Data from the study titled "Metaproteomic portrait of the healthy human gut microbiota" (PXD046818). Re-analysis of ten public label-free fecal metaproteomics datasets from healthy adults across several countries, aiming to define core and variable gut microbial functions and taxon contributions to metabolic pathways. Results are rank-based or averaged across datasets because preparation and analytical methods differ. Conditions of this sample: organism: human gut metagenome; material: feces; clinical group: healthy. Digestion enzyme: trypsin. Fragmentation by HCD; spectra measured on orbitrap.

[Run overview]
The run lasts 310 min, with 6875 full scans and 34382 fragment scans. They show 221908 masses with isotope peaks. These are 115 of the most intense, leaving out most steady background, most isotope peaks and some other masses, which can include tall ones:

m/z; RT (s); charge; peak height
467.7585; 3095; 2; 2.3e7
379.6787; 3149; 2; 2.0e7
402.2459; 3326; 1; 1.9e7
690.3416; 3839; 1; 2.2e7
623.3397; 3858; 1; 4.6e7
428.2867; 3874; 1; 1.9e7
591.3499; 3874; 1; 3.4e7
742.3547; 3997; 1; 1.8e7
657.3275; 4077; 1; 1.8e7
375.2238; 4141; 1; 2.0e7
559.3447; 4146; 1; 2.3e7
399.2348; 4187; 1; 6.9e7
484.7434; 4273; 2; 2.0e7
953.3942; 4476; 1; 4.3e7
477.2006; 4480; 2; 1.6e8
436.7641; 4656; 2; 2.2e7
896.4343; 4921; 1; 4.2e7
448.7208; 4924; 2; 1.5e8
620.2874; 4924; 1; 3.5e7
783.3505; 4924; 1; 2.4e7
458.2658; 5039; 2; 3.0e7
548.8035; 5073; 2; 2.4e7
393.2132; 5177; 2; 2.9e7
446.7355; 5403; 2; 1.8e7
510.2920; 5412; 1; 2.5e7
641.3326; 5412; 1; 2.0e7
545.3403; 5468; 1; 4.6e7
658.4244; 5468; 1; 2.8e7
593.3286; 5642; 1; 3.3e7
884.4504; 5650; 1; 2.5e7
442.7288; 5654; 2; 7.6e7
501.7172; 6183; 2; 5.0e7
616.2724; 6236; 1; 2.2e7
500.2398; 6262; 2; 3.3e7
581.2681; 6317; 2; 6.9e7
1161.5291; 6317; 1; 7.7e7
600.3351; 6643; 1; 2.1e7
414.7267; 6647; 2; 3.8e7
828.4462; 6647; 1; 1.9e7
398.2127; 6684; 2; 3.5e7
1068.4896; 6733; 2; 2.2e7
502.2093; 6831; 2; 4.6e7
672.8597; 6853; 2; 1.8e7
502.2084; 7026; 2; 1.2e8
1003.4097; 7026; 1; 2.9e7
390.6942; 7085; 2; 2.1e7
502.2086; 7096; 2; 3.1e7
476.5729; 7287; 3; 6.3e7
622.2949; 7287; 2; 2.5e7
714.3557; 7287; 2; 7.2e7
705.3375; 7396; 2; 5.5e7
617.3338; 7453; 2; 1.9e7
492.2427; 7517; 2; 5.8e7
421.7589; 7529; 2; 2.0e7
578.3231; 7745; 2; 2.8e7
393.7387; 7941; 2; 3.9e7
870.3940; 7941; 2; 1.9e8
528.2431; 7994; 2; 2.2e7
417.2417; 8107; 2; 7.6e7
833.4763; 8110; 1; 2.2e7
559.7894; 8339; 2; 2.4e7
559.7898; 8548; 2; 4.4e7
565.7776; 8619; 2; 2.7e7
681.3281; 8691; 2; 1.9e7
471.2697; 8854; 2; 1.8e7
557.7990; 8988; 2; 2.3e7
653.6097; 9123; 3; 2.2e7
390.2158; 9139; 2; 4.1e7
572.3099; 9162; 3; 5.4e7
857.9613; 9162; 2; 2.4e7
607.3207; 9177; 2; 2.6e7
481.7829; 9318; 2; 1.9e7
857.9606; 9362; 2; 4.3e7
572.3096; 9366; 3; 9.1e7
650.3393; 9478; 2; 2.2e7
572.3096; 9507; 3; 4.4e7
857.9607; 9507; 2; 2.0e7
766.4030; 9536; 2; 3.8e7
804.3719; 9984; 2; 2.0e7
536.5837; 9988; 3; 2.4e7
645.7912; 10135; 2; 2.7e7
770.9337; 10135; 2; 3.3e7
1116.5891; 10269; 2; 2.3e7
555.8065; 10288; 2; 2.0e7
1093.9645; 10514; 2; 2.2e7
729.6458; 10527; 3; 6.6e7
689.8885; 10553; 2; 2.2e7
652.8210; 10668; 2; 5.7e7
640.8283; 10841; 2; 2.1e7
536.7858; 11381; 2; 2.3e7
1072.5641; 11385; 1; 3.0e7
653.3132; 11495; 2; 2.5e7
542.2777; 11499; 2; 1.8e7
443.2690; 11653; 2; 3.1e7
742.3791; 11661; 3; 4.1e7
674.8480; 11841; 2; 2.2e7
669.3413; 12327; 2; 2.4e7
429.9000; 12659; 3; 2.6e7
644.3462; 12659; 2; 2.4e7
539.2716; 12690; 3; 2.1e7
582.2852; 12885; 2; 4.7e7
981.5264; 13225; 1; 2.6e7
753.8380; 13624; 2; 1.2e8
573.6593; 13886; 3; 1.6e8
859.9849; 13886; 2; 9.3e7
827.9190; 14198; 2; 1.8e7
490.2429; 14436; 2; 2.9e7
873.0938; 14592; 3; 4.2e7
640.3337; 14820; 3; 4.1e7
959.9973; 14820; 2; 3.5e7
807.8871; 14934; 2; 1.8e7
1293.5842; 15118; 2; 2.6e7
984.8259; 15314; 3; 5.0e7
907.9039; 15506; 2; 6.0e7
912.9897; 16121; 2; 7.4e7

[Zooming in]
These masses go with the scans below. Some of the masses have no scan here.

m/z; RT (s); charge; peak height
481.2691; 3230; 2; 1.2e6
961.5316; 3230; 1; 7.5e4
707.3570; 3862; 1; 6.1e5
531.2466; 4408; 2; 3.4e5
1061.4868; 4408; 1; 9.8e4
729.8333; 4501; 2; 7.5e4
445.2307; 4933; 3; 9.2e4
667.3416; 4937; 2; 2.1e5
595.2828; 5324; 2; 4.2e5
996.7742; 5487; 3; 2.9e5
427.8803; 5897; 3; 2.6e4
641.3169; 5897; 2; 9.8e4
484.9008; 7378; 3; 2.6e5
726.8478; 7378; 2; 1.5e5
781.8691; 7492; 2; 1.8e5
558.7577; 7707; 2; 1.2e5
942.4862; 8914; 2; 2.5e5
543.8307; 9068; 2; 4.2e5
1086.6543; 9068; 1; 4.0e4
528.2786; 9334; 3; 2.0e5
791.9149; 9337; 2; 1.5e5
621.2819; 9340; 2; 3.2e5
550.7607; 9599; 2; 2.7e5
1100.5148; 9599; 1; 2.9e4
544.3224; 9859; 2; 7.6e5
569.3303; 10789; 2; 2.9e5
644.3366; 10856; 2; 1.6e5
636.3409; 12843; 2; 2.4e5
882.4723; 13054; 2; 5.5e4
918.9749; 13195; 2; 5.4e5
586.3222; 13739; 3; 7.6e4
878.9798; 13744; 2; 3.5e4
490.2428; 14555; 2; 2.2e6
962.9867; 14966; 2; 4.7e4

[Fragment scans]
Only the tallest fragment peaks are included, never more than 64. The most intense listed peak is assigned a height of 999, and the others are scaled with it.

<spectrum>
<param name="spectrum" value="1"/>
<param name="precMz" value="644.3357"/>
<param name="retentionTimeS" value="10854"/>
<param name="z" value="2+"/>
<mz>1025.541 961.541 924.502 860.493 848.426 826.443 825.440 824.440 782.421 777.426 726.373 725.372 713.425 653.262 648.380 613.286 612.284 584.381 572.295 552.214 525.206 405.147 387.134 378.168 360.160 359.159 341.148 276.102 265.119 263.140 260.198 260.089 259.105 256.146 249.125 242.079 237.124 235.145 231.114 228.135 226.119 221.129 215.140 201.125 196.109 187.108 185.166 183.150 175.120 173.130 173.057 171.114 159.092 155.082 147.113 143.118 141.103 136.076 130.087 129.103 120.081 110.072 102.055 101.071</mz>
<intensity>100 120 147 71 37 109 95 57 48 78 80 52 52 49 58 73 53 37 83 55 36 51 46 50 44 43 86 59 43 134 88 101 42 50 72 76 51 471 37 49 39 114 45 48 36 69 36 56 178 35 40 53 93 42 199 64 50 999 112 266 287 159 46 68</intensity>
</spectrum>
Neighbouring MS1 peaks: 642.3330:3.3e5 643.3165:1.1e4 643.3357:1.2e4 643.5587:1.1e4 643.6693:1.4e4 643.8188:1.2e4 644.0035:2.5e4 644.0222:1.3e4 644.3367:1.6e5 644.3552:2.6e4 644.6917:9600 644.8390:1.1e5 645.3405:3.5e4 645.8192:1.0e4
Peptide call: VYTFEM[Oxidation]QIIK (prob. 0.99)
Marked peaks: 147.113 [y1+] | 260.198 [y2+] | 648.380 [y5+] | 777.426 [y6+] | 924.502 [y7+] | 1025.541 [y8+] | 263.140 [b2+] | 129.103 [y1-H2O+] | 130.087 [y1-NH3+] | 584.381 [y5-CH4SO+] | 713.425 [y6-CH4SO+] | 860.493 [y7-CH4SO+] | 961.541 [y8-CH4SO+] | 235.145 [a2+] | 221.129 [int TF-CO] | 231.114 [int TF-H2O] | 237.124 [int YT-CO] | 249.125 [int TF] | 265.119 [int YT] | 276.102 [int M[Oxidation]Q] | 360.160 [int TFE-H2O] | 378.168 [int TFE] | 387.134 [int EM[Oxidation]Q-H2O] | 405.147 [int EM[Oxidation]Q] | 525.206 [int TFEM[Oxidation]] | 552.214 [int FEM[Oxidation]Q] | 101.071 [immonium Q] | 102.055 [immonium E] | 120.081 [immonium F] | 136.076 [immonium Y]

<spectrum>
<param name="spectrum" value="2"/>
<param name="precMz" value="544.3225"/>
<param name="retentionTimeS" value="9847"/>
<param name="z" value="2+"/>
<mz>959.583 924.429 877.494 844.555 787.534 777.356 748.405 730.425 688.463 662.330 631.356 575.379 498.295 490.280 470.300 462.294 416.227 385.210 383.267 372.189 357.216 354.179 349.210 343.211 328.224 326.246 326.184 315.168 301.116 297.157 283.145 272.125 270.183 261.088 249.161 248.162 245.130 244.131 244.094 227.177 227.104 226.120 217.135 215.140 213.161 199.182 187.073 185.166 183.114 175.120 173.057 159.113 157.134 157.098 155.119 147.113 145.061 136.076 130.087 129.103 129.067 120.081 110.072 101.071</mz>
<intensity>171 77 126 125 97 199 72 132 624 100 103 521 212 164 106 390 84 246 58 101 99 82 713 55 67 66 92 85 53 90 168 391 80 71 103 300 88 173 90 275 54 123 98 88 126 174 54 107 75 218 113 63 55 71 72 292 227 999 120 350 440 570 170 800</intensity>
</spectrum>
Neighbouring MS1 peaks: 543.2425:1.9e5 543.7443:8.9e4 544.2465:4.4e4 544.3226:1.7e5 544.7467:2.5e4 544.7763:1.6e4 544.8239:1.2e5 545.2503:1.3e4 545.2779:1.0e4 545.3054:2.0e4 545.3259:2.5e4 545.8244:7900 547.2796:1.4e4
Peptide call: GAN[Deamidated]GVLIITTK (prob. 0.35); alternatively GAN[Deamidated]GVILITTK (prob. 0.30); alternatively GAN[Deamidated]GVIIITTK (prob. 0.30)
I/L variants: identical fragment masses.
Marked peaks, assuming the first: 147.113 [y1+] | 248.162 [y2+] | 349.210 [y3+] | 462.294 [y4+] | 575.379 [y5+] | 688.463 [y6+] | 787.534 [y7+] | 844.555 [y8+] | 959.583 [y9+] | 129.067 [b2+] | 244.094 [b3+] | 301.116 [b4+] | 129.103 [y1-H2O+] | 130.087 [y1-NH3+] | 101.071 [a2+] | 270.183 [int GVL] | 272.125 [int N[Deamidated]GV] | 326.246 [int VLI] | 328.224 [int IIT] | 383.267 [int GVLI] | 385.210 [int N[Deamidated]GVL]

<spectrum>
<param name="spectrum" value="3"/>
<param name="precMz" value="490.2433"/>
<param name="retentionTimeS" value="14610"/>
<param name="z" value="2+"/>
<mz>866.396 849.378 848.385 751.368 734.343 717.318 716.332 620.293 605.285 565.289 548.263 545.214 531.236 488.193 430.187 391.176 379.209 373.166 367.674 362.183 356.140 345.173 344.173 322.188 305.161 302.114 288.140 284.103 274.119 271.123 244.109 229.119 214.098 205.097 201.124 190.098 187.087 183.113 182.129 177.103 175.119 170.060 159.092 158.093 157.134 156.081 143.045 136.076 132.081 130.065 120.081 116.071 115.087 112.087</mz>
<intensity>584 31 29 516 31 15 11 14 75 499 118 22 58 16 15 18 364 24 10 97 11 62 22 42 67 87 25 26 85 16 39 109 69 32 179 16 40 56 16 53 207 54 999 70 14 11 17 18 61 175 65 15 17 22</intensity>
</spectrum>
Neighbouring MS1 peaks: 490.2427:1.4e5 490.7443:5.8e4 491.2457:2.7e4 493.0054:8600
Peptide call: IDWWGFR (prob. 0.99)
Marked peaks: 175.119 [y1+] | 322.188 [y2+] | 379.209 [y3+] | 565.289 [y4+] | 751.368 [y5+] | 866.396 [y6+] | 229.119 [b2+] | 158.093 [y1-NH3+] | 305.161 [y2-NH3+] | 362.183 [y3-NH3+] | 548.263 [y4-NH3+] | 734.343 [y5-NH3+] | 367.674 [y5-NH3++] | 848.385 [y6-H2O+] | 201.124 [a2+] | 177.103 [int GF-CO] | 205.097 [int GF] | 244.109 [int WG] | 274.119 [int DW-CO] | 302.114 [int DW] | 345.173 [int WW-CO] | 373.166 [int WW] | 391.176 [int WGF] | 430.187 [int WWG] | 488.193 [int DWW] | 545.214 [int DWWG] | 112.087 [immonium R-NH3] | 120.081 [immonium F] | 159.092 [immonium W]

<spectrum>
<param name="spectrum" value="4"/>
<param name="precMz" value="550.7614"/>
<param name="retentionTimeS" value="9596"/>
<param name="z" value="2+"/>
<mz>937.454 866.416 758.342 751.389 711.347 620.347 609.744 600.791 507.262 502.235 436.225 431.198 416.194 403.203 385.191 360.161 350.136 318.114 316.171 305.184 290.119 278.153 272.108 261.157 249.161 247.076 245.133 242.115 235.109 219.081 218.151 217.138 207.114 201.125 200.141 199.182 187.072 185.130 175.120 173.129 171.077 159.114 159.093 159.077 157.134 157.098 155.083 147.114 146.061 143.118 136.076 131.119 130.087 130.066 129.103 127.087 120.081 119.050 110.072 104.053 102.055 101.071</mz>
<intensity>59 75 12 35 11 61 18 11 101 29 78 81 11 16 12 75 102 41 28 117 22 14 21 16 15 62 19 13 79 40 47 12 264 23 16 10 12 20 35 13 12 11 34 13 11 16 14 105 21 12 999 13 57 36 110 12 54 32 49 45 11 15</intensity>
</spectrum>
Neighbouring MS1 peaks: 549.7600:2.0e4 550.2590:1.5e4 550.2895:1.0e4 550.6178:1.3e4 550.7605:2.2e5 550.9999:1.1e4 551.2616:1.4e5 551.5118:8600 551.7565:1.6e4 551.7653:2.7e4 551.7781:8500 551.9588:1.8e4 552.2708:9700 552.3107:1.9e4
Peptide call: YADMLAMSAK (prob. 0.99)
Marked peaks: 147.114 [y1+] | 218.151 [y2+] | 305.184 [y3+] | 436.225 [y4+] | 507.262 [y5+] | 620.347 [y6+] | 751.389 [y7+] | 866.416 [y8+] | 937.454 [y9+] | 235.109 [b2+] | 350.136 [b3+] | 129.103 [y1-H2O+] | 130.087 [y1-NH3+] | 200.141 [y2-H2O+] | 201.125 [y2-NH3+] | 245.133 [y5-H2O++] | 207.114 [a2+] | 157.134 [int LA-CO] | 159.077 [int SA] | 185.130 [int LA] | 187.072 [int AD] | 219.081 [int MS] | 247.076 [int DM] | 272.108 [int AMS-H2O] | 290.119 [int AMS] | 316.171 [int MLA] | 318.114 [int ADM] | 360.161 [int DML] | 403.203 [int LAMS] | 431.198 [int ADML] | 104.053 [immonium M] | 136.076 [immonium Y]

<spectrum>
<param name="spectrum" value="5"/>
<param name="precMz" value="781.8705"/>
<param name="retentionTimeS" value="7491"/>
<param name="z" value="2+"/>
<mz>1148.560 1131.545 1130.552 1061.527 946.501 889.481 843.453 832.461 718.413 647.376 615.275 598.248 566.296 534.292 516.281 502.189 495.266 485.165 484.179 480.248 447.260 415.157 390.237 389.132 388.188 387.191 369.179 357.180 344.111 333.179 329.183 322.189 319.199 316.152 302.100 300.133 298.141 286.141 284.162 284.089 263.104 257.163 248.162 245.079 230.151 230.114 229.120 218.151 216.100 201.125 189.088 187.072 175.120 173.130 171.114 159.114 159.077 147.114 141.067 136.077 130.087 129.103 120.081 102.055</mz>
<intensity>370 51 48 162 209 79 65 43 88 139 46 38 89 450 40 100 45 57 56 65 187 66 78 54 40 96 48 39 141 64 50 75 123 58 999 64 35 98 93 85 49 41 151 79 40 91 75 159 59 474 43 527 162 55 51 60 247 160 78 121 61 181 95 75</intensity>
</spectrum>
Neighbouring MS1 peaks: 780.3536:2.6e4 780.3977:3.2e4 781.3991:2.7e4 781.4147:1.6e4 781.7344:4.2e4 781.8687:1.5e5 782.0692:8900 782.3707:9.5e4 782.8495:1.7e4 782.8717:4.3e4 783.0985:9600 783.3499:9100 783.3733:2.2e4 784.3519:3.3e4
Peptide call: GEDISDGGNAISGAATK (prob. 0.99)
Marked peaks: 147.114 [y1+] | 248.162 [y2+] | 319.199 [y3+] | 390.237 [y4+] | 447.260 [y5+] | 534.292 [y6+] | 647.376 [y7+] | 718.413 [y8+] | 832.461 [y9+] | 889.481 [y10+] | 946.501 [y11+] | 1061.527 [y12+] | 1148.560 [y13+] | 187.072 [b2+] | 302.100 [b3+] | 129.103 [y1-H2O+] | 130.087 [y1-NH3+] | 230.151 [y2-H2O+] | 516.281 [y6-H2O+] | 1130.552 [y13-H2O+] | 1131.545 [y13-NH3+] | 284.089 [b3-H2O+] | 159.077 [a2+] | 173.130 [int IS-CO] | 201.125 [int IS] | 216.100 [int SGA] | 229.120 [int DI] | 245.079 [int ED] | 298.141 [int DIS-H2O] | 300.133 [int GGNA] | 316.152 [int DIS] | 329.183 [int AISG] | 102.055 [immonium E]

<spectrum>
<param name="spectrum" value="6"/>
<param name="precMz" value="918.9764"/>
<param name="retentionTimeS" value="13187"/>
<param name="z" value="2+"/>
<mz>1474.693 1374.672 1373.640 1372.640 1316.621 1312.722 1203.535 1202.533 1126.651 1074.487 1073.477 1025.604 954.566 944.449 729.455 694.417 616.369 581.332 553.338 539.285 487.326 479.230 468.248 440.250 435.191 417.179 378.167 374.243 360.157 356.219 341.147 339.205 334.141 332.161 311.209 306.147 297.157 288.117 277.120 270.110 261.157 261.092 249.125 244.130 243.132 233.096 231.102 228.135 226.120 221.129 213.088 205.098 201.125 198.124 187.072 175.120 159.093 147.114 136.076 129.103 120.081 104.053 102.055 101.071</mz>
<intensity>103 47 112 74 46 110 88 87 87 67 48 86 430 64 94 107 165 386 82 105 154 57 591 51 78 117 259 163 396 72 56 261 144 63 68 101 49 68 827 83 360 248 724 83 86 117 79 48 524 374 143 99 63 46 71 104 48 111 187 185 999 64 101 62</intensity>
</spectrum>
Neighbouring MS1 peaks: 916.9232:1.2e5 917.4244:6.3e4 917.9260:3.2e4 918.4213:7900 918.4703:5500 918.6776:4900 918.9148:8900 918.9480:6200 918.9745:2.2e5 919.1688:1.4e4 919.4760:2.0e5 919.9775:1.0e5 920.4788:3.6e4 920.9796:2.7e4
Peptide call: FETFGETAPQIEIINK (prob. 0.99)
Marked peaks: 147.114 [y1+] | 261.157 [y2+] | 374.243 [y3+] | 487.326 [y4+] | 616.369 [y5+] | 729.455 [y6+] | 954.566 [y8+] | 1025.604 [y9+] | 1126.651 [y10+] | 1312.722 [y12+] | 277.120 [b2+] | 378.167 [b3+] | 129.103 [y1-H2O+] | 244.130 [y2-NH3+] | 360.157 [b3-H2O+] | 249.125 [a2+] | 187.072 [int GE] | 198.124 [int PQ-CO] | 205.098 [int FG] | 226.120 [int PQ] | 228.135 [int IN] | 297.157 [int APQ] | 306.147 [int TFG] | 334.141 [int FGE] | 339.205 [int PQI] | 356.219 [int IEI] | 435.191 [int ETFG] | 468.248 [int PQIE] | 581.332 [int PQIEI] | 694.417 [int PQIEII] | 101.071 [immonium Q] | 102.055 [immonium E] | 120.081 [immonium F]

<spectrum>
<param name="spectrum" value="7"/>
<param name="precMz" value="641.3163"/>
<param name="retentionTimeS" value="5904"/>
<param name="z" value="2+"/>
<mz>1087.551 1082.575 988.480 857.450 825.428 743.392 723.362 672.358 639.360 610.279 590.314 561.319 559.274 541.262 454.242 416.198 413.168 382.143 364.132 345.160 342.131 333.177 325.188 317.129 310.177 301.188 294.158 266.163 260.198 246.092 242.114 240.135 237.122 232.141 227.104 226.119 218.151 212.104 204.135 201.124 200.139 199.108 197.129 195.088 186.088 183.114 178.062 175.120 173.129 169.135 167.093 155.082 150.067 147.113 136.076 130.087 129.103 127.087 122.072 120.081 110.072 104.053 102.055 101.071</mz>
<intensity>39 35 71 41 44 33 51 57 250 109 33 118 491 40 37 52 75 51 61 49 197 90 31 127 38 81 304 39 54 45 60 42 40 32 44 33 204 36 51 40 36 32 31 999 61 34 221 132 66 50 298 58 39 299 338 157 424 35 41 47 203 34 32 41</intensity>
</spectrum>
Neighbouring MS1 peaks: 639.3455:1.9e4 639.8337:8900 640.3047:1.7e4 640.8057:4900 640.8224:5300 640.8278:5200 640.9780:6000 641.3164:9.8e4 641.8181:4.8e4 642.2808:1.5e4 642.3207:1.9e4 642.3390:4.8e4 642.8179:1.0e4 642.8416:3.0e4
Peptide call: GHVMNALPEDAK (prob. 0.99)
Marked peaks: 147.113 [y1+] | 218.151 [y2+] | 333.177 [y3+] | 559.274 [y5+] | 672.358 [y6+] | 743.392 [y7+] | 988.480 [y9+] | 1087.551 [y10+] | 195.088 [b2+] | 294.158 [b3+] | 610.279 [b6+] | 723.362 [b7+] | 129.103 [y1-H2O+] | 130.087 [y1-NH3+] | 200.139 [y2-H2O+] | 201.124 [y2-NH3+] | 541.262 [y5-H2O+] | 167.093 [a2+] | 266.163 [a3+] | 186.088 [int NA] | 199.108 [int PE-CO] | 227.104 [int PE] | 246.092 [int MN] | 317.129 [int MNA] | 342.131 [int PED] | 345.160 [int VMN] | 413.168 [int PEDA] | 416.198 [int VMNA] | 102.055 [immonium E] | 104.053 [immonium M] | 110.072 [immonium H]

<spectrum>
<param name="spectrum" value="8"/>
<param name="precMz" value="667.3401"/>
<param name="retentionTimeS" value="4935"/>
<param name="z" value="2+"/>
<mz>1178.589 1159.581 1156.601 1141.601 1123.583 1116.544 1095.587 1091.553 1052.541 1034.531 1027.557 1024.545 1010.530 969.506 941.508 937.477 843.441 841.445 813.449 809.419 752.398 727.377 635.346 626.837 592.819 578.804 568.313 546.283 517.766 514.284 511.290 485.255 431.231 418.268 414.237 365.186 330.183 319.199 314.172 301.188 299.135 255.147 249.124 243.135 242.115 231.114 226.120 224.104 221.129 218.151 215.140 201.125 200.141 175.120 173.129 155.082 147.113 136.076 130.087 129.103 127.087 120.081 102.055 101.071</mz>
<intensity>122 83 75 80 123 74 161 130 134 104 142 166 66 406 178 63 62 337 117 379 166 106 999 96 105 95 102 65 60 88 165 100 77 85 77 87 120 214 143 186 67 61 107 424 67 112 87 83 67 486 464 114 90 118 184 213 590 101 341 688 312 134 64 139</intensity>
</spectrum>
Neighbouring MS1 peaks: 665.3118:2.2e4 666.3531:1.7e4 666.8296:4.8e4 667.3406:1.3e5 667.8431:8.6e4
Peptide call: LEALREEQM[Oxidation]AK (prob. 0.99)
Marked peaks: 147.113 [y1+] | 218.151 [y2+] | 365.186 [y3+] | 1091.553 [y9+] | 546.283 [y9++] | 243.135 [b2+] | 314.172 [b3+] | 841.445 [b7+] | 969.506 [b8+] | 485.255 [b8++] | 1116.544 [b9+] | 129.103 [y1-H2O+] | 130.087 [y1-NH3+] | 200.141 [y2-H2O+] | 201.125 [y2-NH3+] | 301.188 [y3-CH4SO+] | 843.441 [y7-CH4SO+] | 1027.557 [y9-CH4SO+] | 514.284 [y9-CH4SO++] | 1156.601 [y10-CH4SO+] | 1052.541 [b9-CH4SO+] | 1123.583 [b10-CH4SO+] | 215.140 [a2+] | 813.449 [a7+] | 941.508 [a8+] | 635.346 [p-CH4SO++] | 101.071 [immonium Q] | 102.055 [immonium E]

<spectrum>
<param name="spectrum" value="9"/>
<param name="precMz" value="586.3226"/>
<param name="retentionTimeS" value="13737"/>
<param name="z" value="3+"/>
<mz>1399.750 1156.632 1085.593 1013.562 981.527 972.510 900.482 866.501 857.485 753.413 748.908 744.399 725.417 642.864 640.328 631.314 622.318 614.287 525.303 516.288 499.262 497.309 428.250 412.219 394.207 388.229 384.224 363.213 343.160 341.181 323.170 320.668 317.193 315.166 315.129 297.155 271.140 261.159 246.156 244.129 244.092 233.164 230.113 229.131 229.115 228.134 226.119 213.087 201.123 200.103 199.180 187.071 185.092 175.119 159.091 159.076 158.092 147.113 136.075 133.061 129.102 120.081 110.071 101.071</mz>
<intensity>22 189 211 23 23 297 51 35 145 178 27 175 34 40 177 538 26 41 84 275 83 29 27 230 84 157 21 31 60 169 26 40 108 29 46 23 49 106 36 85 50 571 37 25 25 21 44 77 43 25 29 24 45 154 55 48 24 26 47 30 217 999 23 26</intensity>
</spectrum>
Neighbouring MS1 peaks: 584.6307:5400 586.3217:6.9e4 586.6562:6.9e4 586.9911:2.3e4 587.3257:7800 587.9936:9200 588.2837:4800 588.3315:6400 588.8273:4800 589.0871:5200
Peptide call: FLPDKAIDLLDQAAAR (prob. 0.99)
Marked peaks: 175.119 [y1+] | 246.156 [y2+] | 317.193 [y3+] | 388.229 [y4+] | 516.288 [y5+] | 631.314 [y6+] | 744.399 [y7+] | 857.485 [y8+] | 972.510 [y9+] | 1085.593 [y10+] | 1156.632 [y11+] | 642.864 [y12++] | 1399.750 [y13+] | 748.908 [y14++] | 261.159 [b2+] | 900.482 [b8+] | 1013.562 [b9+] | 158.092 [y1-NH3+] | 229.131 [y2-NH3+] | 499.262 [y5-NH3+] | 614.287 [y6-NH3+] | 384.224 [b7-H2O++] | 233.164 [a2+] | 185.092 [int PD-CO] | 200.103 [int QA] | 213.087 [int PD] | 244.092 [int DQ] | 244.129 [int DK] | 271.140 [int QAA] | 315.129 [int DQA] | 315.166 [int DKA] | 341.181 [int PDK] | 412.219 [int PDKA] | 428.250 [int DKAI] | 525.303 [int PDKAI] | 640.328 [int PDKAID] | 101.071 [immonium Q] | 120.081 [immonium F]

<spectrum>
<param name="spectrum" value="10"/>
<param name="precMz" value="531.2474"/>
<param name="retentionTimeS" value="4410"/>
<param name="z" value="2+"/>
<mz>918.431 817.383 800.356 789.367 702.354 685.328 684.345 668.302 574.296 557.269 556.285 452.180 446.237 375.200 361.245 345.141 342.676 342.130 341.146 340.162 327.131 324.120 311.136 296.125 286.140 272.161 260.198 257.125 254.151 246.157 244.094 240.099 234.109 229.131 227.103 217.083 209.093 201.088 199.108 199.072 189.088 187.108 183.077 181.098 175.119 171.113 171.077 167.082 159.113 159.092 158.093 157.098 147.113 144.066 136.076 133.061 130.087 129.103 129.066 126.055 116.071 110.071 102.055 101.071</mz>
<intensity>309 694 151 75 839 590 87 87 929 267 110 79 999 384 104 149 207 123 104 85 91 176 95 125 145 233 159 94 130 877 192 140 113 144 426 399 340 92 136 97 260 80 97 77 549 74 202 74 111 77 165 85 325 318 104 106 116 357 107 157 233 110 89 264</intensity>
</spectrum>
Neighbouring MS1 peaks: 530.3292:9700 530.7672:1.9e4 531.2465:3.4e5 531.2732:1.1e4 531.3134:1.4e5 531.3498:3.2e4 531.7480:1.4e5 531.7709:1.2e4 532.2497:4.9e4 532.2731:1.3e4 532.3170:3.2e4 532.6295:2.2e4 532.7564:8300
Peptide call: [Acetyl]-TTDQQAEAR (prob. 0.99)
Marked peaks: 175.119 [y1+] | 246.157 [y2+] | 375.200 [y3+] | 446.237 [y4+] | 574.296 [y5+] | 702.354 [y6+] | 817.383 [y7+] | 918.431 [y8+] | 144.066 [b1+] | 158.093 [y1-NH3+] | 229.131 [y2-NH3+] | 556.285 [y5-H2O+] | 557.269 [y5-NH3+] | 684.345 [y6-H2O+] | 685.328 [y6-NH3+] | 342.676 [y6-H2O++] | 800.356 [y7-NH3+] | 227.103 [b2-H2O+] | 342.130 [b3-H2O+] | 116.071 [a1+] | 183.077 [int AE-H2O] | 189.088 [int TD-CO] | 199.072 [int TD-H2O] | 201.088 [int AE] | 217.083 [int TD] | 244.094 [int DQ] | 257.125 [int QQ] | 327.131 [int TDQ-H2O] | 345.141 [int TDQ] | 101.071 [immonium Q] | 102.055 [immonium E]

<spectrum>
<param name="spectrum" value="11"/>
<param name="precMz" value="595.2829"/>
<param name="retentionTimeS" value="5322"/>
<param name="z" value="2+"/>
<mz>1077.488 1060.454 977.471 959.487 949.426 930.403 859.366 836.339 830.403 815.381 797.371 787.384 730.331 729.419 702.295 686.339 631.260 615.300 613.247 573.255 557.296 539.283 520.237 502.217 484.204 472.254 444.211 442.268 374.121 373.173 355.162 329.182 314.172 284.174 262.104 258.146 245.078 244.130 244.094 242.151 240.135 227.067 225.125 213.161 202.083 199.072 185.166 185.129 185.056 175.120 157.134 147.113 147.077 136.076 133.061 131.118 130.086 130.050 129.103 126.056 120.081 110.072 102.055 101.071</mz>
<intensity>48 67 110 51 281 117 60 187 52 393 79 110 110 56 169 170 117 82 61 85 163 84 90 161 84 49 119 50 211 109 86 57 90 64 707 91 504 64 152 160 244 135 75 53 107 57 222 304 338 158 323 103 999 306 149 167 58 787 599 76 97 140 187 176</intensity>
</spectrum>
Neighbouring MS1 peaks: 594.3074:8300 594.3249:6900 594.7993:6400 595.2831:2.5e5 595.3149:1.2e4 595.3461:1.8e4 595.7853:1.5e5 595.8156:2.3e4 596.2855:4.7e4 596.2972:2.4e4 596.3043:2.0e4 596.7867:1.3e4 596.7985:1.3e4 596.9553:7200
Peptide call: IAEKDEEIDQ (prob. 0.50); alternatively IAEKDEELDQ (prob. 0.50)
I/L variants: identical fragment masses.
Marked peaks, assuming the first: 147.077 [y1+] | 262.104 [y2+] | 185.129 [b2+] | 314.172 [b3+] | 442.268 [b4+] | 557.296 [b5+] | 686.339 [b6+] | 815.381 [b7+] | 130.050 [y1-NH3+] | 244.094 [y2-H2O+] | 245.078 [y2-NH3+] | 859.366 [y7-NH3+] | 539.283 [b5-H2O+] | 797.371 [b7-H2O+] | 157.134 [a2+] | 787.384 [a7+] | 240.135 [int EK-H2O] | 244.130 [int KD] | 258.146 [int EK] | 329.182 [int AEK] | 355.162 [int EKD-H2O] | 373.173 [int EKD] | 374.121 [int DEE] | 444.211 [int AEKD] | 502.217 [int EKDE] | 101.071 [immonium Q] | 102.055 [immonium E]

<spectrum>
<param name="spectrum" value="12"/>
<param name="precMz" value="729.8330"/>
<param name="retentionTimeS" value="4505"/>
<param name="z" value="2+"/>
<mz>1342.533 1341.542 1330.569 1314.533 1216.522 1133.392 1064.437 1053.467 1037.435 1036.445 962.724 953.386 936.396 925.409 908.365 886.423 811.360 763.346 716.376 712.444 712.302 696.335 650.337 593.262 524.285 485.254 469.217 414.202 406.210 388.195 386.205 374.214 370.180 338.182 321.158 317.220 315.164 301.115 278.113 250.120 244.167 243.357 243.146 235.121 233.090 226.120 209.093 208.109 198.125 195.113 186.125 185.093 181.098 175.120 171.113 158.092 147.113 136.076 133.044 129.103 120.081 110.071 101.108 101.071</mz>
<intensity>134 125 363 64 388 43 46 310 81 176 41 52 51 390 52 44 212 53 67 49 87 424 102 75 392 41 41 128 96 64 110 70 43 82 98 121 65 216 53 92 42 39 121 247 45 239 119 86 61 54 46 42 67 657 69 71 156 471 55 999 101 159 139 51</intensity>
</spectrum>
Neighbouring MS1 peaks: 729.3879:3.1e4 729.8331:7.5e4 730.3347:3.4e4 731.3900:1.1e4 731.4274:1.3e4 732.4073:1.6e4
Peptide call: KNYQNDGDSVYR (prob. 0.99)
Marked peaks: 175.120 [y1+] | 338.182 [y2+] | 524.285 [y4+] | 696.335 [y6+] | 811.360 [y7+] | 925.409 [y8+] | 1053.467 [y9+] | 1216.522 [y10+] | 1330.569 [y11+] | 243.146 [b2+] | 406.210 [b3+] | 763.346 [b6+] | 158.092 [y1-NH3+] | 321.158 [y2-NH3+] | 1036.445 [y9-NH3+] | 226.120 [b2-NH3+] | 388.195 [b3-H2O+] | 101.108 [a1+] | 250.120 [int NY-CO] | 278.113 [int NY] | 101.071 [immonium Q] | 136.076 [immonium Y]

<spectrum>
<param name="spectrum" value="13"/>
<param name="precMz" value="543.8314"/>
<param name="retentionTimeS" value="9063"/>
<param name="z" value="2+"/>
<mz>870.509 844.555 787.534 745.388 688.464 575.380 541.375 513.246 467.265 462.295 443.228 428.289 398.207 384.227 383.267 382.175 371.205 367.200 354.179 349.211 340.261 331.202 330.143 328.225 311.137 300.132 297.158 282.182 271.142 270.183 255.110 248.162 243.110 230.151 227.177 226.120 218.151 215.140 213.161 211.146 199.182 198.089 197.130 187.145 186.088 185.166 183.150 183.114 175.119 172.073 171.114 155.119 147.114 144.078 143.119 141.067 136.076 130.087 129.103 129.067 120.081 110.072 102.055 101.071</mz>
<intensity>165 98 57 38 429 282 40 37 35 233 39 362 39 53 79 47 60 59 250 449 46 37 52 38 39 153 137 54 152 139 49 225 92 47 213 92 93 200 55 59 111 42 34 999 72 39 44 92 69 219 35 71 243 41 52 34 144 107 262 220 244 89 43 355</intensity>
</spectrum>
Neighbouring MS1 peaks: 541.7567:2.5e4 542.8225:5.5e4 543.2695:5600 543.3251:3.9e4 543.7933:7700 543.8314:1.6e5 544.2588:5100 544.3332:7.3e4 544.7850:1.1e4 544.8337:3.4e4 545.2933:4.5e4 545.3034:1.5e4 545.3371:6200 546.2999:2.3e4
Peptide call: GANGVILITTK (prob. 0.95)
Marked peaks: 147.114 [y1+] | 248.162 [y2+] | 349.211 [y3+] | 462.295 [y4+] | 575.380 [y5+] | 688.464 [y6+] | 787.534 [y7+] | 844.555 [y8+] | 129.067 [b2+] | 243.110 [b3+] | 300.132 [b4+] | 129.103 [y1-H2O+] | 130.087 [y1-NH3+] | 230.151 [y2-H2O+] | 331.202 [y3-H2O+] | 382.175 [b5-NH3+] | 101.071 [a2+] | 270.183 [int GVI] | 271.142 [int NGV] | 328.225 [int LIT] | 340.261 [int ILI] | 383.267 [int GVIL] | 384.227 [int NGVI]

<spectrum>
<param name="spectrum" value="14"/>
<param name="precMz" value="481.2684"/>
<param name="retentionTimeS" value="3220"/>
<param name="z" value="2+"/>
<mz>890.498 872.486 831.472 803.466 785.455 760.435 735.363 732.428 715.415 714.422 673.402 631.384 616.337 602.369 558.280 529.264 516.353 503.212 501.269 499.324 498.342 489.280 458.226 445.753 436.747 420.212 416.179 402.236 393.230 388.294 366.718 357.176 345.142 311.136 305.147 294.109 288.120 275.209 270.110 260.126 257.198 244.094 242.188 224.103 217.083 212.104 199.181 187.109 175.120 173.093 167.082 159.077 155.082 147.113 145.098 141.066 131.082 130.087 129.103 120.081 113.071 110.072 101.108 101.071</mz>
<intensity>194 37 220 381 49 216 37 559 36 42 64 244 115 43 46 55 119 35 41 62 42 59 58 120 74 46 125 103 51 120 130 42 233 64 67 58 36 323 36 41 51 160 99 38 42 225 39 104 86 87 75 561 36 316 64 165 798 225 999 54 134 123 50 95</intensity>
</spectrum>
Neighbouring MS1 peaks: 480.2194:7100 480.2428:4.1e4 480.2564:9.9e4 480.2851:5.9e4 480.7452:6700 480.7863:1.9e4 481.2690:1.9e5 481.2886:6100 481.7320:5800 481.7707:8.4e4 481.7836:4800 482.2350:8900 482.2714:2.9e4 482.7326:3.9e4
Peptide call: ASATDQLKK (prob. 0.99)
Marked peaks: 147.113 [y1+] | 275.209 [y2+] | 388.294 [y3+] | 516.353 [y4+] | 631.384 [y5+] | 732.428 [y6+] | 366.718 [y6++] | 803.466 [y7+] | 402.236 [y7++] | 890.498 [y8+] | 445.753 [y8++] | 159.077 [b2+] | 129.103 [y1-H2O+] | 130.087 [y1-NH3+] | 257.198 [y2-H2O+] | 498.342 [y4-H2O+] | 499.324 [y4-NH3+] | 714.422 [y6-H2O+] | 785.455 [y7-H2O+] | 393.230 [y7-H2O++] | 872.486 [y8-H2O+] | 436.747 [y8-H2O++] | 141.066 [b2-H2O+] | 212.104 [b3-H2O+] | 131.082 [a2+] | 145.098 [int AT-CO] | 155.082 [int AT-H2O] | 173.093 [int AT] | 217.083 [int TD] | 242.188 [int LK] | 244.094 [int DQ] | 260.126 [int SAT] | 270.110 [int ATD-H2O] | 288.120 [int ATD] | 345.142 [int TDQ] | 357.176 [int DQL] | 416.179 [int ATDQ] | 458.226 [int TDQL] | 101.071 [immonium Q] | 101.108 [immonium K]
Likely interfering peptide: KASAIVTNR, 2+, precursor 480.28. Ions: 175.120 [y1+] | 489.280 [y4+] | 602.369 [y5+] | 673.402 [y6+] | 760.435 [y7+] | 831.472 [y8+]

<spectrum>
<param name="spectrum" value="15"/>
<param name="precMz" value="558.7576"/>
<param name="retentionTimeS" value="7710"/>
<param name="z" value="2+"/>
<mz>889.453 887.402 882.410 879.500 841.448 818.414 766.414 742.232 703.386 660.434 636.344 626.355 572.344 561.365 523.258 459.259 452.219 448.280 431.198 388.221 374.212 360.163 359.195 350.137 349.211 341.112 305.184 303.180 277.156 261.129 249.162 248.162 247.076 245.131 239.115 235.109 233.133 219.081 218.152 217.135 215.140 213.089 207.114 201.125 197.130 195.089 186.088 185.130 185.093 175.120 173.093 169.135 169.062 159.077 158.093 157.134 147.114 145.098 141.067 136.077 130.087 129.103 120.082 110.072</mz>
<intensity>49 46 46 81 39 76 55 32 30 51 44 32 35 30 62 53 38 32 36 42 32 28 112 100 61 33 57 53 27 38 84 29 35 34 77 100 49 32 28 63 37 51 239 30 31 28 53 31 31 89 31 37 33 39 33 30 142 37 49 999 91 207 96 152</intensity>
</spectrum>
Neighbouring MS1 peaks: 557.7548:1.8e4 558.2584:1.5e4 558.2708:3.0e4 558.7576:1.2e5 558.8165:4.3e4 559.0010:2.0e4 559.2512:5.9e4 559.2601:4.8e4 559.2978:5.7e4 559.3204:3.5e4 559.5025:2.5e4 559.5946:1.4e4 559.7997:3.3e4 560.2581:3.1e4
Relative to scan 4, the neutral mass is about 15.99 Da heavier. Recurring here: that scan's b2+, b3+, y1+, y2+ and y3+. Shifted by that mass: that scan's y4+ to 452.219, y5+ to 523.258, y6+ to 636.344, y8+ to 882.410.
Peptide call: YADMLAM[Oxidation]SAK (prob. 0.99)
Marked peaks: 147.114 [y1+] | 218.152 [y2+] | 305.184 [y3+] | 452.219 [y4+] | 523.258 [y5+] | 636.344 [y6+] | 882.410 [y8+] | 235.109 [b2+] | 350.137 [b3+] | 129.103 [y1-H2O+] | 130.087 [y1-NH3+] | 201.125 [y2-NH3+] | 388.221 [y4-CH4SO+] | 459.259 [y5-CH4SO+] | 572.344 [y6-CH4SO+] | 703.386 [y7-CH4SO+] | 818.414 [y8-CH4SO+] | 889.453 [y9-CH4SO+] | 207.114 [a2+] | 141.067 [int SA-H2O] | 157.134 [int LA-CO] | 159.077 [int SA] | 185.130 [int LA] | 219.081 [int AM[Oxidation]] | 247.076 [int DM] | 360.163 [int DML] | 431.198 [int ADML] | 136.077 [immonium Y]

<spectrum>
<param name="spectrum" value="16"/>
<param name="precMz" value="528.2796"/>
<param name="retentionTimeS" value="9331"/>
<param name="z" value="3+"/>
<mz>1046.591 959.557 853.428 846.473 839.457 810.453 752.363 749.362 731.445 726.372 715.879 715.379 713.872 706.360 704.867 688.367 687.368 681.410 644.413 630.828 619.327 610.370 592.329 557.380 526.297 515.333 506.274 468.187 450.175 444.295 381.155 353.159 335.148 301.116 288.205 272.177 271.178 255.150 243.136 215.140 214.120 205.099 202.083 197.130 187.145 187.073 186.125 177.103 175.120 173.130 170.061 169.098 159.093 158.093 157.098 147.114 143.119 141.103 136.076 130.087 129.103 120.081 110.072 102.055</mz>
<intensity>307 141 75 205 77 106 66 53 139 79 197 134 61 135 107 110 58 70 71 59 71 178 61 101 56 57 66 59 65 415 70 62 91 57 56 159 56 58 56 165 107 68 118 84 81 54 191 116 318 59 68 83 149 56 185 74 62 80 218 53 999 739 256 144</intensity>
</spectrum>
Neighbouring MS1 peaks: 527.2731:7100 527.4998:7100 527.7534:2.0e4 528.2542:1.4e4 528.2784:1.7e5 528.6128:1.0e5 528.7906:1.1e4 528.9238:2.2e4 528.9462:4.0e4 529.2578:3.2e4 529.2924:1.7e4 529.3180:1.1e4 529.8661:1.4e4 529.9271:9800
Peptide call: GVEGGHSIDSSLGVLR (prob. 0.99)
Marked peaks: 175.120 [y1+] | 288.205 [y2+] | 444.295 [y4+] | 557.380 [y5+] | 644.413 [y6+] | 731.445 [y7+] | 846.473 [y8+] | 959.557 [y9+] | 1046.591 [y10+] | 592.329 [y11++] | 713.872 [y14++] | 157.098 [b2+] | 704.867 [b15++] | 158.093 [y1-NH3+] | 271.178 [y2-NH3+] | 129.103 [a2+] | 187.073 [int EG] | 381.155 [int EGGH] | 102.055 [immonium E] | 110.072 [immonium H]

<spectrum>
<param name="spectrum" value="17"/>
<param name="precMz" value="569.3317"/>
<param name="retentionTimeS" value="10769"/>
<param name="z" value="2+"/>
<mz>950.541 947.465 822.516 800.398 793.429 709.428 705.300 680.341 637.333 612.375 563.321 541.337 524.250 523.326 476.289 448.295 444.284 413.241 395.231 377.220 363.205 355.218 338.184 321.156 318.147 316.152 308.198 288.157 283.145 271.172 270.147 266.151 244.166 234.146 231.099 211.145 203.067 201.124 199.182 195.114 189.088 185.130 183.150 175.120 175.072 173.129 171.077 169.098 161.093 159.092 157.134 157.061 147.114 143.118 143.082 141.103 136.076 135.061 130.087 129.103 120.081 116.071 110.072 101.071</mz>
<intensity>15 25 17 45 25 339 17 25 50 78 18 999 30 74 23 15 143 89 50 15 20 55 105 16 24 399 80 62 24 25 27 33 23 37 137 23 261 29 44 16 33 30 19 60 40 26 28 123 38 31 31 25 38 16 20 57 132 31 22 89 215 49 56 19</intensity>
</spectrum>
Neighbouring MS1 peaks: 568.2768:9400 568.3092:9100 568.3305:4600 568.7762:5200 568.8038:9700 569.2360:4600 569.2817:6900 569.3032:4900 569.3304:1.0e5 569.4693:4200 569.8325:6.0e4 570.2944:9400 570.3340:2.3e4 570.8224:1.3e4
Peptide call: not identified

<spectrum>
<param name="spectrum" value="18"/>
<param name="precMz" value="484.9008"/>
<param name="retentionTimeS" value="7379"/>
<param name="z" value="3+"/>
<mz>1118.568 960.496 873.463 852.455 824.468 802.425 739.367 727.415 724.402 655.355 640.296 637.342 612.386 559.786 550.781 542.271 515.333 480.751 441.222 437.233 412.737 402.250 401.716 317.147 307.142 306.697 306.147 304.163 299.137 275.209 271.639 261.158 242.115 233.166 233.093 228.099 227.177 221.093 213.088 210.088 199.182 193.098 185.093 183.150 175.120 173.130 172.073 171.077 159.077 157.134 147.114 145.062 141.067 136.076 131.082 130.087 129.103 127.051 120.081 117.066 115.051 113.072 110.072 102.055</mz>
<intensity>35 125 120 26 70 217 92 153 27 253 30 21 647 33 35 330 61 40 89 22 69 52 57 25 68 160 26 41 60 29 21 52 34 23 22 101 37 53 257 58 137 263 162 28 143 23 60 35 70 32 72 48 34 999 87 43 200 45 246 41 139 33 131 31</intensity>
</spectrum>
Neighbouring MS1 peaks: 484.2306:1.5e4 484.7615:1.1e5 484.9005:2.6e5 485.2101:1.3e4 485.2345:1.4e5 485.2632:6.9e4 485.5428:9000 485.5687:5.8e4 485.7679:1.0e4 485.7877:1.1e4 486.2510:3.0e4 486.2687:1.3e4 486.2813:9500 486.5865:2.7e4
Peptide call: GGGYGTSAFITHER (prob. 0.99)
Marked peaks: 175.120 [y1+] | 304.163 [y2+] | 441.222 [y3+] | 542.271 [y4+] | 271.639 [y4++] | 655.355 [y5+] | 802.425 [y6+] | 401.716 [y6++] | 873.463 [y7+] | 437.233 [y7++] | 960.496 [y8+] | 480.751 [y8++] | 1118.568 [y10+] | 559.786 [y10++] | 115.051 [b2+] | 172.073 [b3+] | 637.342 [y5-H2O+] | 550.781 [y10-H2O++] | 131.082 [int GT-CO] | 141.067 [int GT-H2O] | 159.077 [int GT] | 193.098 [int GY-CO] | 221.093 [int GY] | 306.147 [int SAF] | 317.147 [int GTSA] | 102.055 [immonium E] | 110.072 [immonium H] | 120.081 [immonium F] | 136.076 [immonium Y]

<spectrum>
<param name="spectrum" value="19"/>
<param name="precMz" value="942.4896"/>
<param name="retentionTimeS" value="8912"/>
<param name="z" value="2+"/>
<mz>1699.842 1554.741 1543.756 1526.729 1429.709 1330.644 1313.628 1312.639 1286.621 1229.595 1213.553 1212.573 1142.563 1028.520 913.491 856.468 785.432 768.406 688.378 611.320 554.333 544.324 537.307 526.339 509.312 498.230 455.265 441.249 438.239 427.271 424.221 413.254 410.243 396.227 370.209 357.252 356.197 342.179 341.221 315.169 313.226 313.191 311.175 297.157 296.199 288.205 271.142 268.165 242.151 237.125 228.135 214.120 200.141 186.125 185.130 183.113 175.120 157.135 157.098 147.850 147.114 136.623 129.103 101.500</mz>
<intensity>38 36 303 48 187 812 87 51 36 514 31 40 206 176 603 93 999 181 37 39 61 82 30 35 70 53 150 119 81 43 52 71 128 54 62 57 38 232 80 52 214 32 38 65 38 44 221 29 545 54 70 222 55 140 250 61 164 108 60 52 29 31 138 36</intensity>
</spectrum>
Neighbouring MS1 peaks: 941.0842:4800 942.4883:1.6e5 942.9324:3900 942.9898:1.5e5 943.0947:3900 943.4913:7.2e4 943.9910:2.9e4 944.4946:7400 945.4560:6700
Peptide call: IAGVNVTSNDGAPGSGAQIR (prob. 0.99)
Marked peaks: 175.120 [y1+] | 288.205 [y2+] | 544.324 [y5+] | 688.378 [y7+] | 785.432 [y8+] | 913.491 [y10+] | 1142.563 [y12+] | 1229.595 [y13+] | 1330.644 [y14+] | 1429.709 [y15+] | 1543.756 [y16+] | 1699.842 [y18+] | 185.130 [b2+] | 242.151 [b3+] | 341.221 [b4+] | 455.265 [b5+] | 554.333 [b6+] | 768.406 [y8-NH3+] | 1212.573 [y13-NH3+] | 1312.639 [y14-H2O+] | 1313.628 [y14-NH3+] | 1526.729 [y16-NH3+] | 438.239 [b5-NH3+] | 537.307 [b6-NH3+] | 157.135 [a2+] | 313.226 [a4+] | 427.271 [a5+] | 526.339 [a6+] | 129.103 [int GV-CO] | 157.098 [int GV] | 186.125 [int VN-CO] | 214.120 [int VN] | 228.135 [int AGV] | 271.142 [int GVN] | 297.157 [int NVT-H2O] | 313.191 [int VNV] | 315.169 [int NVT] | 342.179 [int AGVN] | 370.209 [int GVNV] | 498.230 [int PGSGAQ]

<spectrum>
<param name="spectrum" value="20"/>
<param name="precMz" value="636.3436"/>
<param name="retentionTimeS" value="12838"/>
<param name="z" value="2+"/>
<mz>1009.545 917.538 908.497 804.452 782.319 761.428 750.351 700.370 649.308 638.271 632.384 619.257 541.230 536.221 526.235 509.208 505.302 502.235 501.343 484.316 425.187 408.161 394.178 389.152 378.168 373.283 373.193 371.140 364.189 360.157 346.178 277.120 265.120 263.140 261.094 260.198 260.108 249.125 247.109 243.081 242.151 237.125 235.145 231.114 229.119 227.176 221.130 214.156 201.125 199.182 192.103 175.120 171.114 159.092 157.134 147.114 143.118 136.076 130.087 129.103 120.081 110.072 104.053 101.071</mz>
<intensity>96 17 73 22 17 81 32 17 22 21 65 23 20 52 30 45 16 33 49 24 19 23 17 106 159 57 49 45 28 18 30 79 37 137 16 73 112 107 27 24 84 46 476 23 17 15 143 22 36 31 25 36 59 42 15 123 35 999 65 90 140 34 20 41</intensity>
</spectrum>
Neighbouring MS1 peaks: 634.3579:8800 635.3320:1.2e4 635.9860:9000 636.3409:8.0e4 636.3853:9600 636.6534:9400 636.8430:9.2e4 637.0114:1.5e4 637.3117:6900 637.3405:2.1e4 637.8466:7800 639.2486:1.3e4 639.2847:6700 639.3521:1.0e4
Against scan 1, the neutral mass is about 15.98 Da lighter. Shared peaks include scan 1's b2+, y1+ and y2+. Moved by the same mass: scan 1's y5+ to 632.384, y6+ to 761.428, y7+ to 908.497, y8+ to 1009.545.
Peptide call: VYTFEMQIIK (prob. 0.99)
Marked peaks: 147.114 [y1+] | 260.198 [y2+] | 373.283 [y3+] | 501.343 [y4+] | 632.384 [y5+] | 761.428 [y6+] | 908.497 [y7+] | 1009.545 [y8+] | 263.140 [b2+] | 364.189 [b3+] | 129.103 [y1-H2O+] | 130.087 [y1-NH3+] | 484.316 [y4-NH3+] | 346.178 [b3-H2O+] | 235.145 [a2+] | 199.182 [int II-CO] | 214.156 [int QI-CO] | 221.130 [int TF-CO] | 227.176 [int II] | 231.114 [int TF-H2O] | 237.125 [int YT-CO] | 242.151 [int QI] | 243.081 [int EM-H2O] | 247.109 [int YT-H2O] | 249.125 [int TF] | 260.108 [int MQ] | 261.094 [int EM] | 265.120 [int YT] | 277.120 [int FE] | 360.157 [int TFE-H2O] | 371.140 [int EMQ-H2O] | 373.193 [int MQI] | 378.168 [int TFE] | 389.152 [int EMQ] | 408.161 [int FEM] | 502.235 [int EMQI] | 509.208 [int TFEM] | 536.221 [int FEMQ] | 541.230 [int YTFE] | 101.071 [immonium Q] | 104.053 [immonium M] | 120.081 [immonium F] | 136.076 [immonium Y]

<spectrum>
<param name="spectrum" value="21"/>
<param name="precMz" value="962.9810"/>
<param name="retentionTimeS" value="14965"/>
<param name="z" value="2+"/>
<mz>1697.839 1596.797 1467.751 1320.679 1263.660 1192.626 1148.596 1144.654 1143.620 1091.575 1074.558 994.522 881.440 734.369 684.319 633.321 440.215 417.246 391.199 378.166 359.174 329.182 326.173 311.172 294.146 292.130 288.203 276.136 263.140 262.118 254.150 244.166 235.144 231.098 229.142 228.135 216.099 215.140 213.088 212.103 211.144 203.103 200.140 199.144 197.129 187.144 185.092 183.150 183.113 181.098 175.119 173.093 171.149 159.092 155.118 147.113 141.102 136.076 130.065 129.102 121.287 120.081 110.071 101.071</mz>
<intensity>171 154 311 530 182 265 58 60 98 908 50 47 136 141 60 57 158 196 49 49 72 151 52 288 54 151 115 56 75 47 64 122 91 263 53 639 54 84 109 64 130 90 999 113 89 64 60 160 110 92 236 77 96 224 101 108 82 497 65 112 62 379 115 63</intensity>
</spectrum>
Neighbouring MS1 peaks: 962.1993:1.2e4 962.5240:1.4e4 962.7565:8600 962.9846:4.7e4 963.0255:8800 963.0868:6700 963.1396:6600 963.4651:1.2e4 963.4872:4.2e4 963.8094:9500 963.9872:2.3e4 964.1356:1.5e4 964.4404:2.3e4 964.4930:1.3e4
Peptide call: NITEFGATPLFTTDELR (prob. 0.99)
Marked peaks: 175.119 [y1+] | 288.203 [y2+] | 417.246 [y3+] | 633.321 [y5+] | 734.369 [y6+] | 881.440 [y7+] | 994.522 [y8+] | 1091.575 [y9+] | 1192.626 [y10+] | 1263.660 [y11+] | 1320.679 [y12+] | 1467.751 [y13+] | 1596.797 [y14+] | 1697.839 [y15+] | 228.135 [b2+] | 329.182 [b3+] | 1074.558 [y9-NH3+] | 311.172 [b3-H2O+] | 440.215 [b4-H2O+] | 200.140 [a2+] | 173.093 [int AT] | 183.150 [int PL-CO] | 185.092 [int TT-H2O] | 187.144 [int IT-CO] | 197.129 [int IT-H2O] | 203.103 [int TT] | 211.144 [int PL] | 213.088 [int TE-H2O] | 215.140 [int IT] | 231.098 [int TE] | 276.136 [int FGA] | 378.166 [int TEF] | 120.081 [immonium F]

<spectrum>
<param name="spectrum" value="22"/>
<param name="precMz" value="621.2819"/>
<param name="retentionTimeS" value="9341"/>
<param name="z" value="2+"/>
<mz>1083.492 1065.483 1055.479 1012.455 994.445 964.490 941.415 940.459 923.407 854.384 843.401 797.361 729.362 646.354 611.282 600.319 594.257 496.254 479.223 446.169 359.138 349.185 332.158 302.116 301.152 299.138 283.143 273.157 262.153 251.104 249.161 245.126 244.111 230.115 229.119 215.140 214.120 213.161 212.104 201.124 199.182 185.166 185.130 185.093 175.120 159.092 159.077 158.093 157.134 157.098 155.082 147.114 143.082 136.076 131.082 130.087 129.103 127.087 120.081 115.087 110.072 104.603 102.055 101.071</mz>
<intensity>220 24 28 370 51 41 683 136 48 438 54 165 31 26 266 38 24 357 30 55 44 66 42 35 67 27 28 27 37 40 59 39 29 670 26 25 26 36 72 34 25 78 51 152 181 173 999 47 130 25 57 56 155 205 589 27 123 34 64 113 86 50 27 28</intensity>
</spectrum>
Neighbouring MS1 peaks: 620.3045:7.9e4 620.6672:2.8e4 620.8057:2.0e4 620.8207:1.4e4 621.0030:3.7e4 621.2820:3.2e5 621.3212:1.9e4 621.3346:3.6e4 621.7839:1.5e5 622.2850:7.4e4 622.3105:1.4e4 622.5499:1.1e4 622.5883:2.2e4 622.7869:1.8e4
Peptide call: SAAASGWDFSSR (prob. 0.99)
Marked peaks: 175.120 [y1+] | 262.153 [y2+] | 349.185 [y3+] | 496.254 [y4+] | 611.282 [y5+] | 797.361 [y6+] | 854.384 [y7+] | 941.415 [y8+] | 1012.455 [y9+] | 1083.492 [y10+] | 159.077 [b2+] | 230.115 [b3+] | 301.152 [b4+] | 158.093 [y1-NH3+] | 245.126 [y2-NH3+] | 332.158 [y3-NH3+] | 479.223 [y4-NH3+] | 594.257 [y5-NH3+] | 923.407 [y8-H2O+] | 994.445 [y9-H2O+] | 1065.483 [y10-H2O+] | 212.104 [b3-H2O+] | 283.143 [b4-H2O+] | 131.082 [a2+] | 273.157 [a4+] | 115.087 [int AA-CO] | 143.082 [int AA] | 214.120 [int AAA] | 244.111 [int GW] | 302.116 [int WD] | 359.138 [int GWD] | 446.169 [int SGWD] | 120.081 [immonium F] | 159.092 [immonium W]

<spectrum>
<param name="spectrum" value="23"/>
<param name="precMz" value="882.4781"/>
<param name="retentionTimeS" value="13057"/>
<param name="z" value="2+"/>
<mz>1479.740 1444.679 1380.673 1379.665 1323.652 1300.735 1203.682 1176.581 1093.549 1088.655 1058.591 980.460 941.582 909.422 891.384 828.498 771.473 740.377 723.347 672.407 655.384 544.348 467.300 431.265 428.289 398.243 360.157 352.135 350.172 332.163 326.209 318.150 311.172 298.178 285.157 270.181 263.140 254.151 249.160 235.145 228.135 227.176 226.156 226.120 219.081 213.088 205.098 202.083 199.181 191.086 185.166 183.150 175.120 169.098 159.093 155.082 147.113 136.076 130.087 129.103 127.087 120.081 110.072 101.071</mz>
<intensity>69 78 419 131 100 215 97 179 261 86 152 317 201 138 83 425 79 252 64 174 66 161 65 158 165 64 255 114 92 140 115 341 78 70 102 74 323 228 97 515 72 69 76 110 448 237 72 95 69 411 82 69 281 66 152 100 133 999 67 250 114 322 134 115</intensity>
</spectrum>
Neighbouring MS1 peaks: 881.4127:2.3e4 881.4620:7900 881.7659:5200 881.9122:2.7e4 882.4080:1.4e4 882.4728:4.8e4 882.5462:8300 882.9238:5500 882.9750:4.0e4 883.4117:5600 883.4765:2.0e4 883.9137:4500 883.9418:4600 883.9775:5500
Peptide call: VYSNPDFIGVQLGGAVK (prob. 0.90)
Marked peaks: 147.113 [y1+] | 431.265 [y5+] | 544.348 [y6+] | 672.407 [y7+] | 771.473 [y8+] | 828.498 [y9+] | 941.582 [y10+] | 1088.655 [y11+] | 1203.682 [y12+] | 1300.735 [y13+] | 263.140 [b2+] | 350.172 [b3+] | 129.103 [y1-H2O+] | 130.087 [y1-NH3+] | 655.384 [y7-NH3+] | 332.163 [b3-H2O+] | 235.145 [a2+] | 228.135 [int LGG] | 270.181 [int IGV] | 285.157 [int GVQ] | 360.157 [int PDF] | 398.243 [int IGVQ] | 101.071 [immonium Q] | 120.081 [immonium F] | 136.076 [immonium Y]

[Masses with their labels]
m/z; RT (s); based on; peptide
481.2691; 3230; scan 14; ASATDQLKK
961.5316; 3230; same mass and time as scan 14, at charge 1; ASATDQLKK
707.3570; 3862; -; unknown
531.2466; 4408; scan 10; [Acetyl]-TTDQQAEAR
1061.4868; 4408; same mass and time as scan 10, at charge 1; [Acetyl]-TTDQQAEAR
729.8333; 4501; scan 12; KNYQNDGDSVYR
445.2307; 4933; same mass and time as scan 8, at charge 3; LEALREEQM[Oxidation]AK
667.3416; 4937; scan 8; LEALREEQM[Oxidation]AK
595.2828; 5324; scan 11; IAEKDEEIDQ (I or L uncertain)
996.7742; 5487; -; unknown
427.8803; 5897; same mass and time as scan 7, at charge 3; GHVMNALPEDAK
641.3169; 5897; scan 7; GHVMNALPEDAK
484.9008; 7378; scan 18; GGGYGTSAFITHER
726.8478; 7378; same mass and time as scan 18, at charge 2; GGGYGTSAFITHER
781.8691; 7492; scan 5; GEDISDGGNAISGAATK
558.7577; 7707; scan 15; YADMLAM[Oxidation]SAK
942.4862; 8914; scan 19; IAGVNVTSNDGAPGSGAQIR
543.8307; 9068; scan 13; GANGVILITTK
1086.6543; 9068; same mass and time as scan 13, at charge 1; GANGVILITTK
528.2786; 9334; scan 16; GVEGGHSIDSSLGVLR
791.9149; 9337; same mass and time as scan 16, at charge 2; GVEGGHSIDSSLGVLR
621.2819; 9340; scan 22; SAAASGWDFSSR
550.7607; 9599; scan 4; YADMLAMSAK
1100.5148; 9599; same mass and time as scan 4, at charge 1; YADMLAMSAK
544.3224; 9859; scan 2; GAN[Deamidated]GVLIITTK (I or L uncertain)
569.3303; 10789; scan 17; unknown
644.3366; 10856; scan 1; VYTFEM[Oxidation]QIIK
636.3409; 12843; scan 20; VYTFEMQIIK
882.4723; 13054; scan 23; VYSNPDFIGVQLGGAVK
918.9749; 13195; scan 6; FETFGETAPQIEIINK
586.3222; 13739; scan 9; FLPDKAIDLLDQAAAR
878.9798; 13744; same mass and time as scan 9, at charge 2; FLPDKAIDLLDQAAAR
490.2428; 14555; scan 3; IDWWGFR
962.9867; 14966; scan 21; NITEFGATPLFTTDELR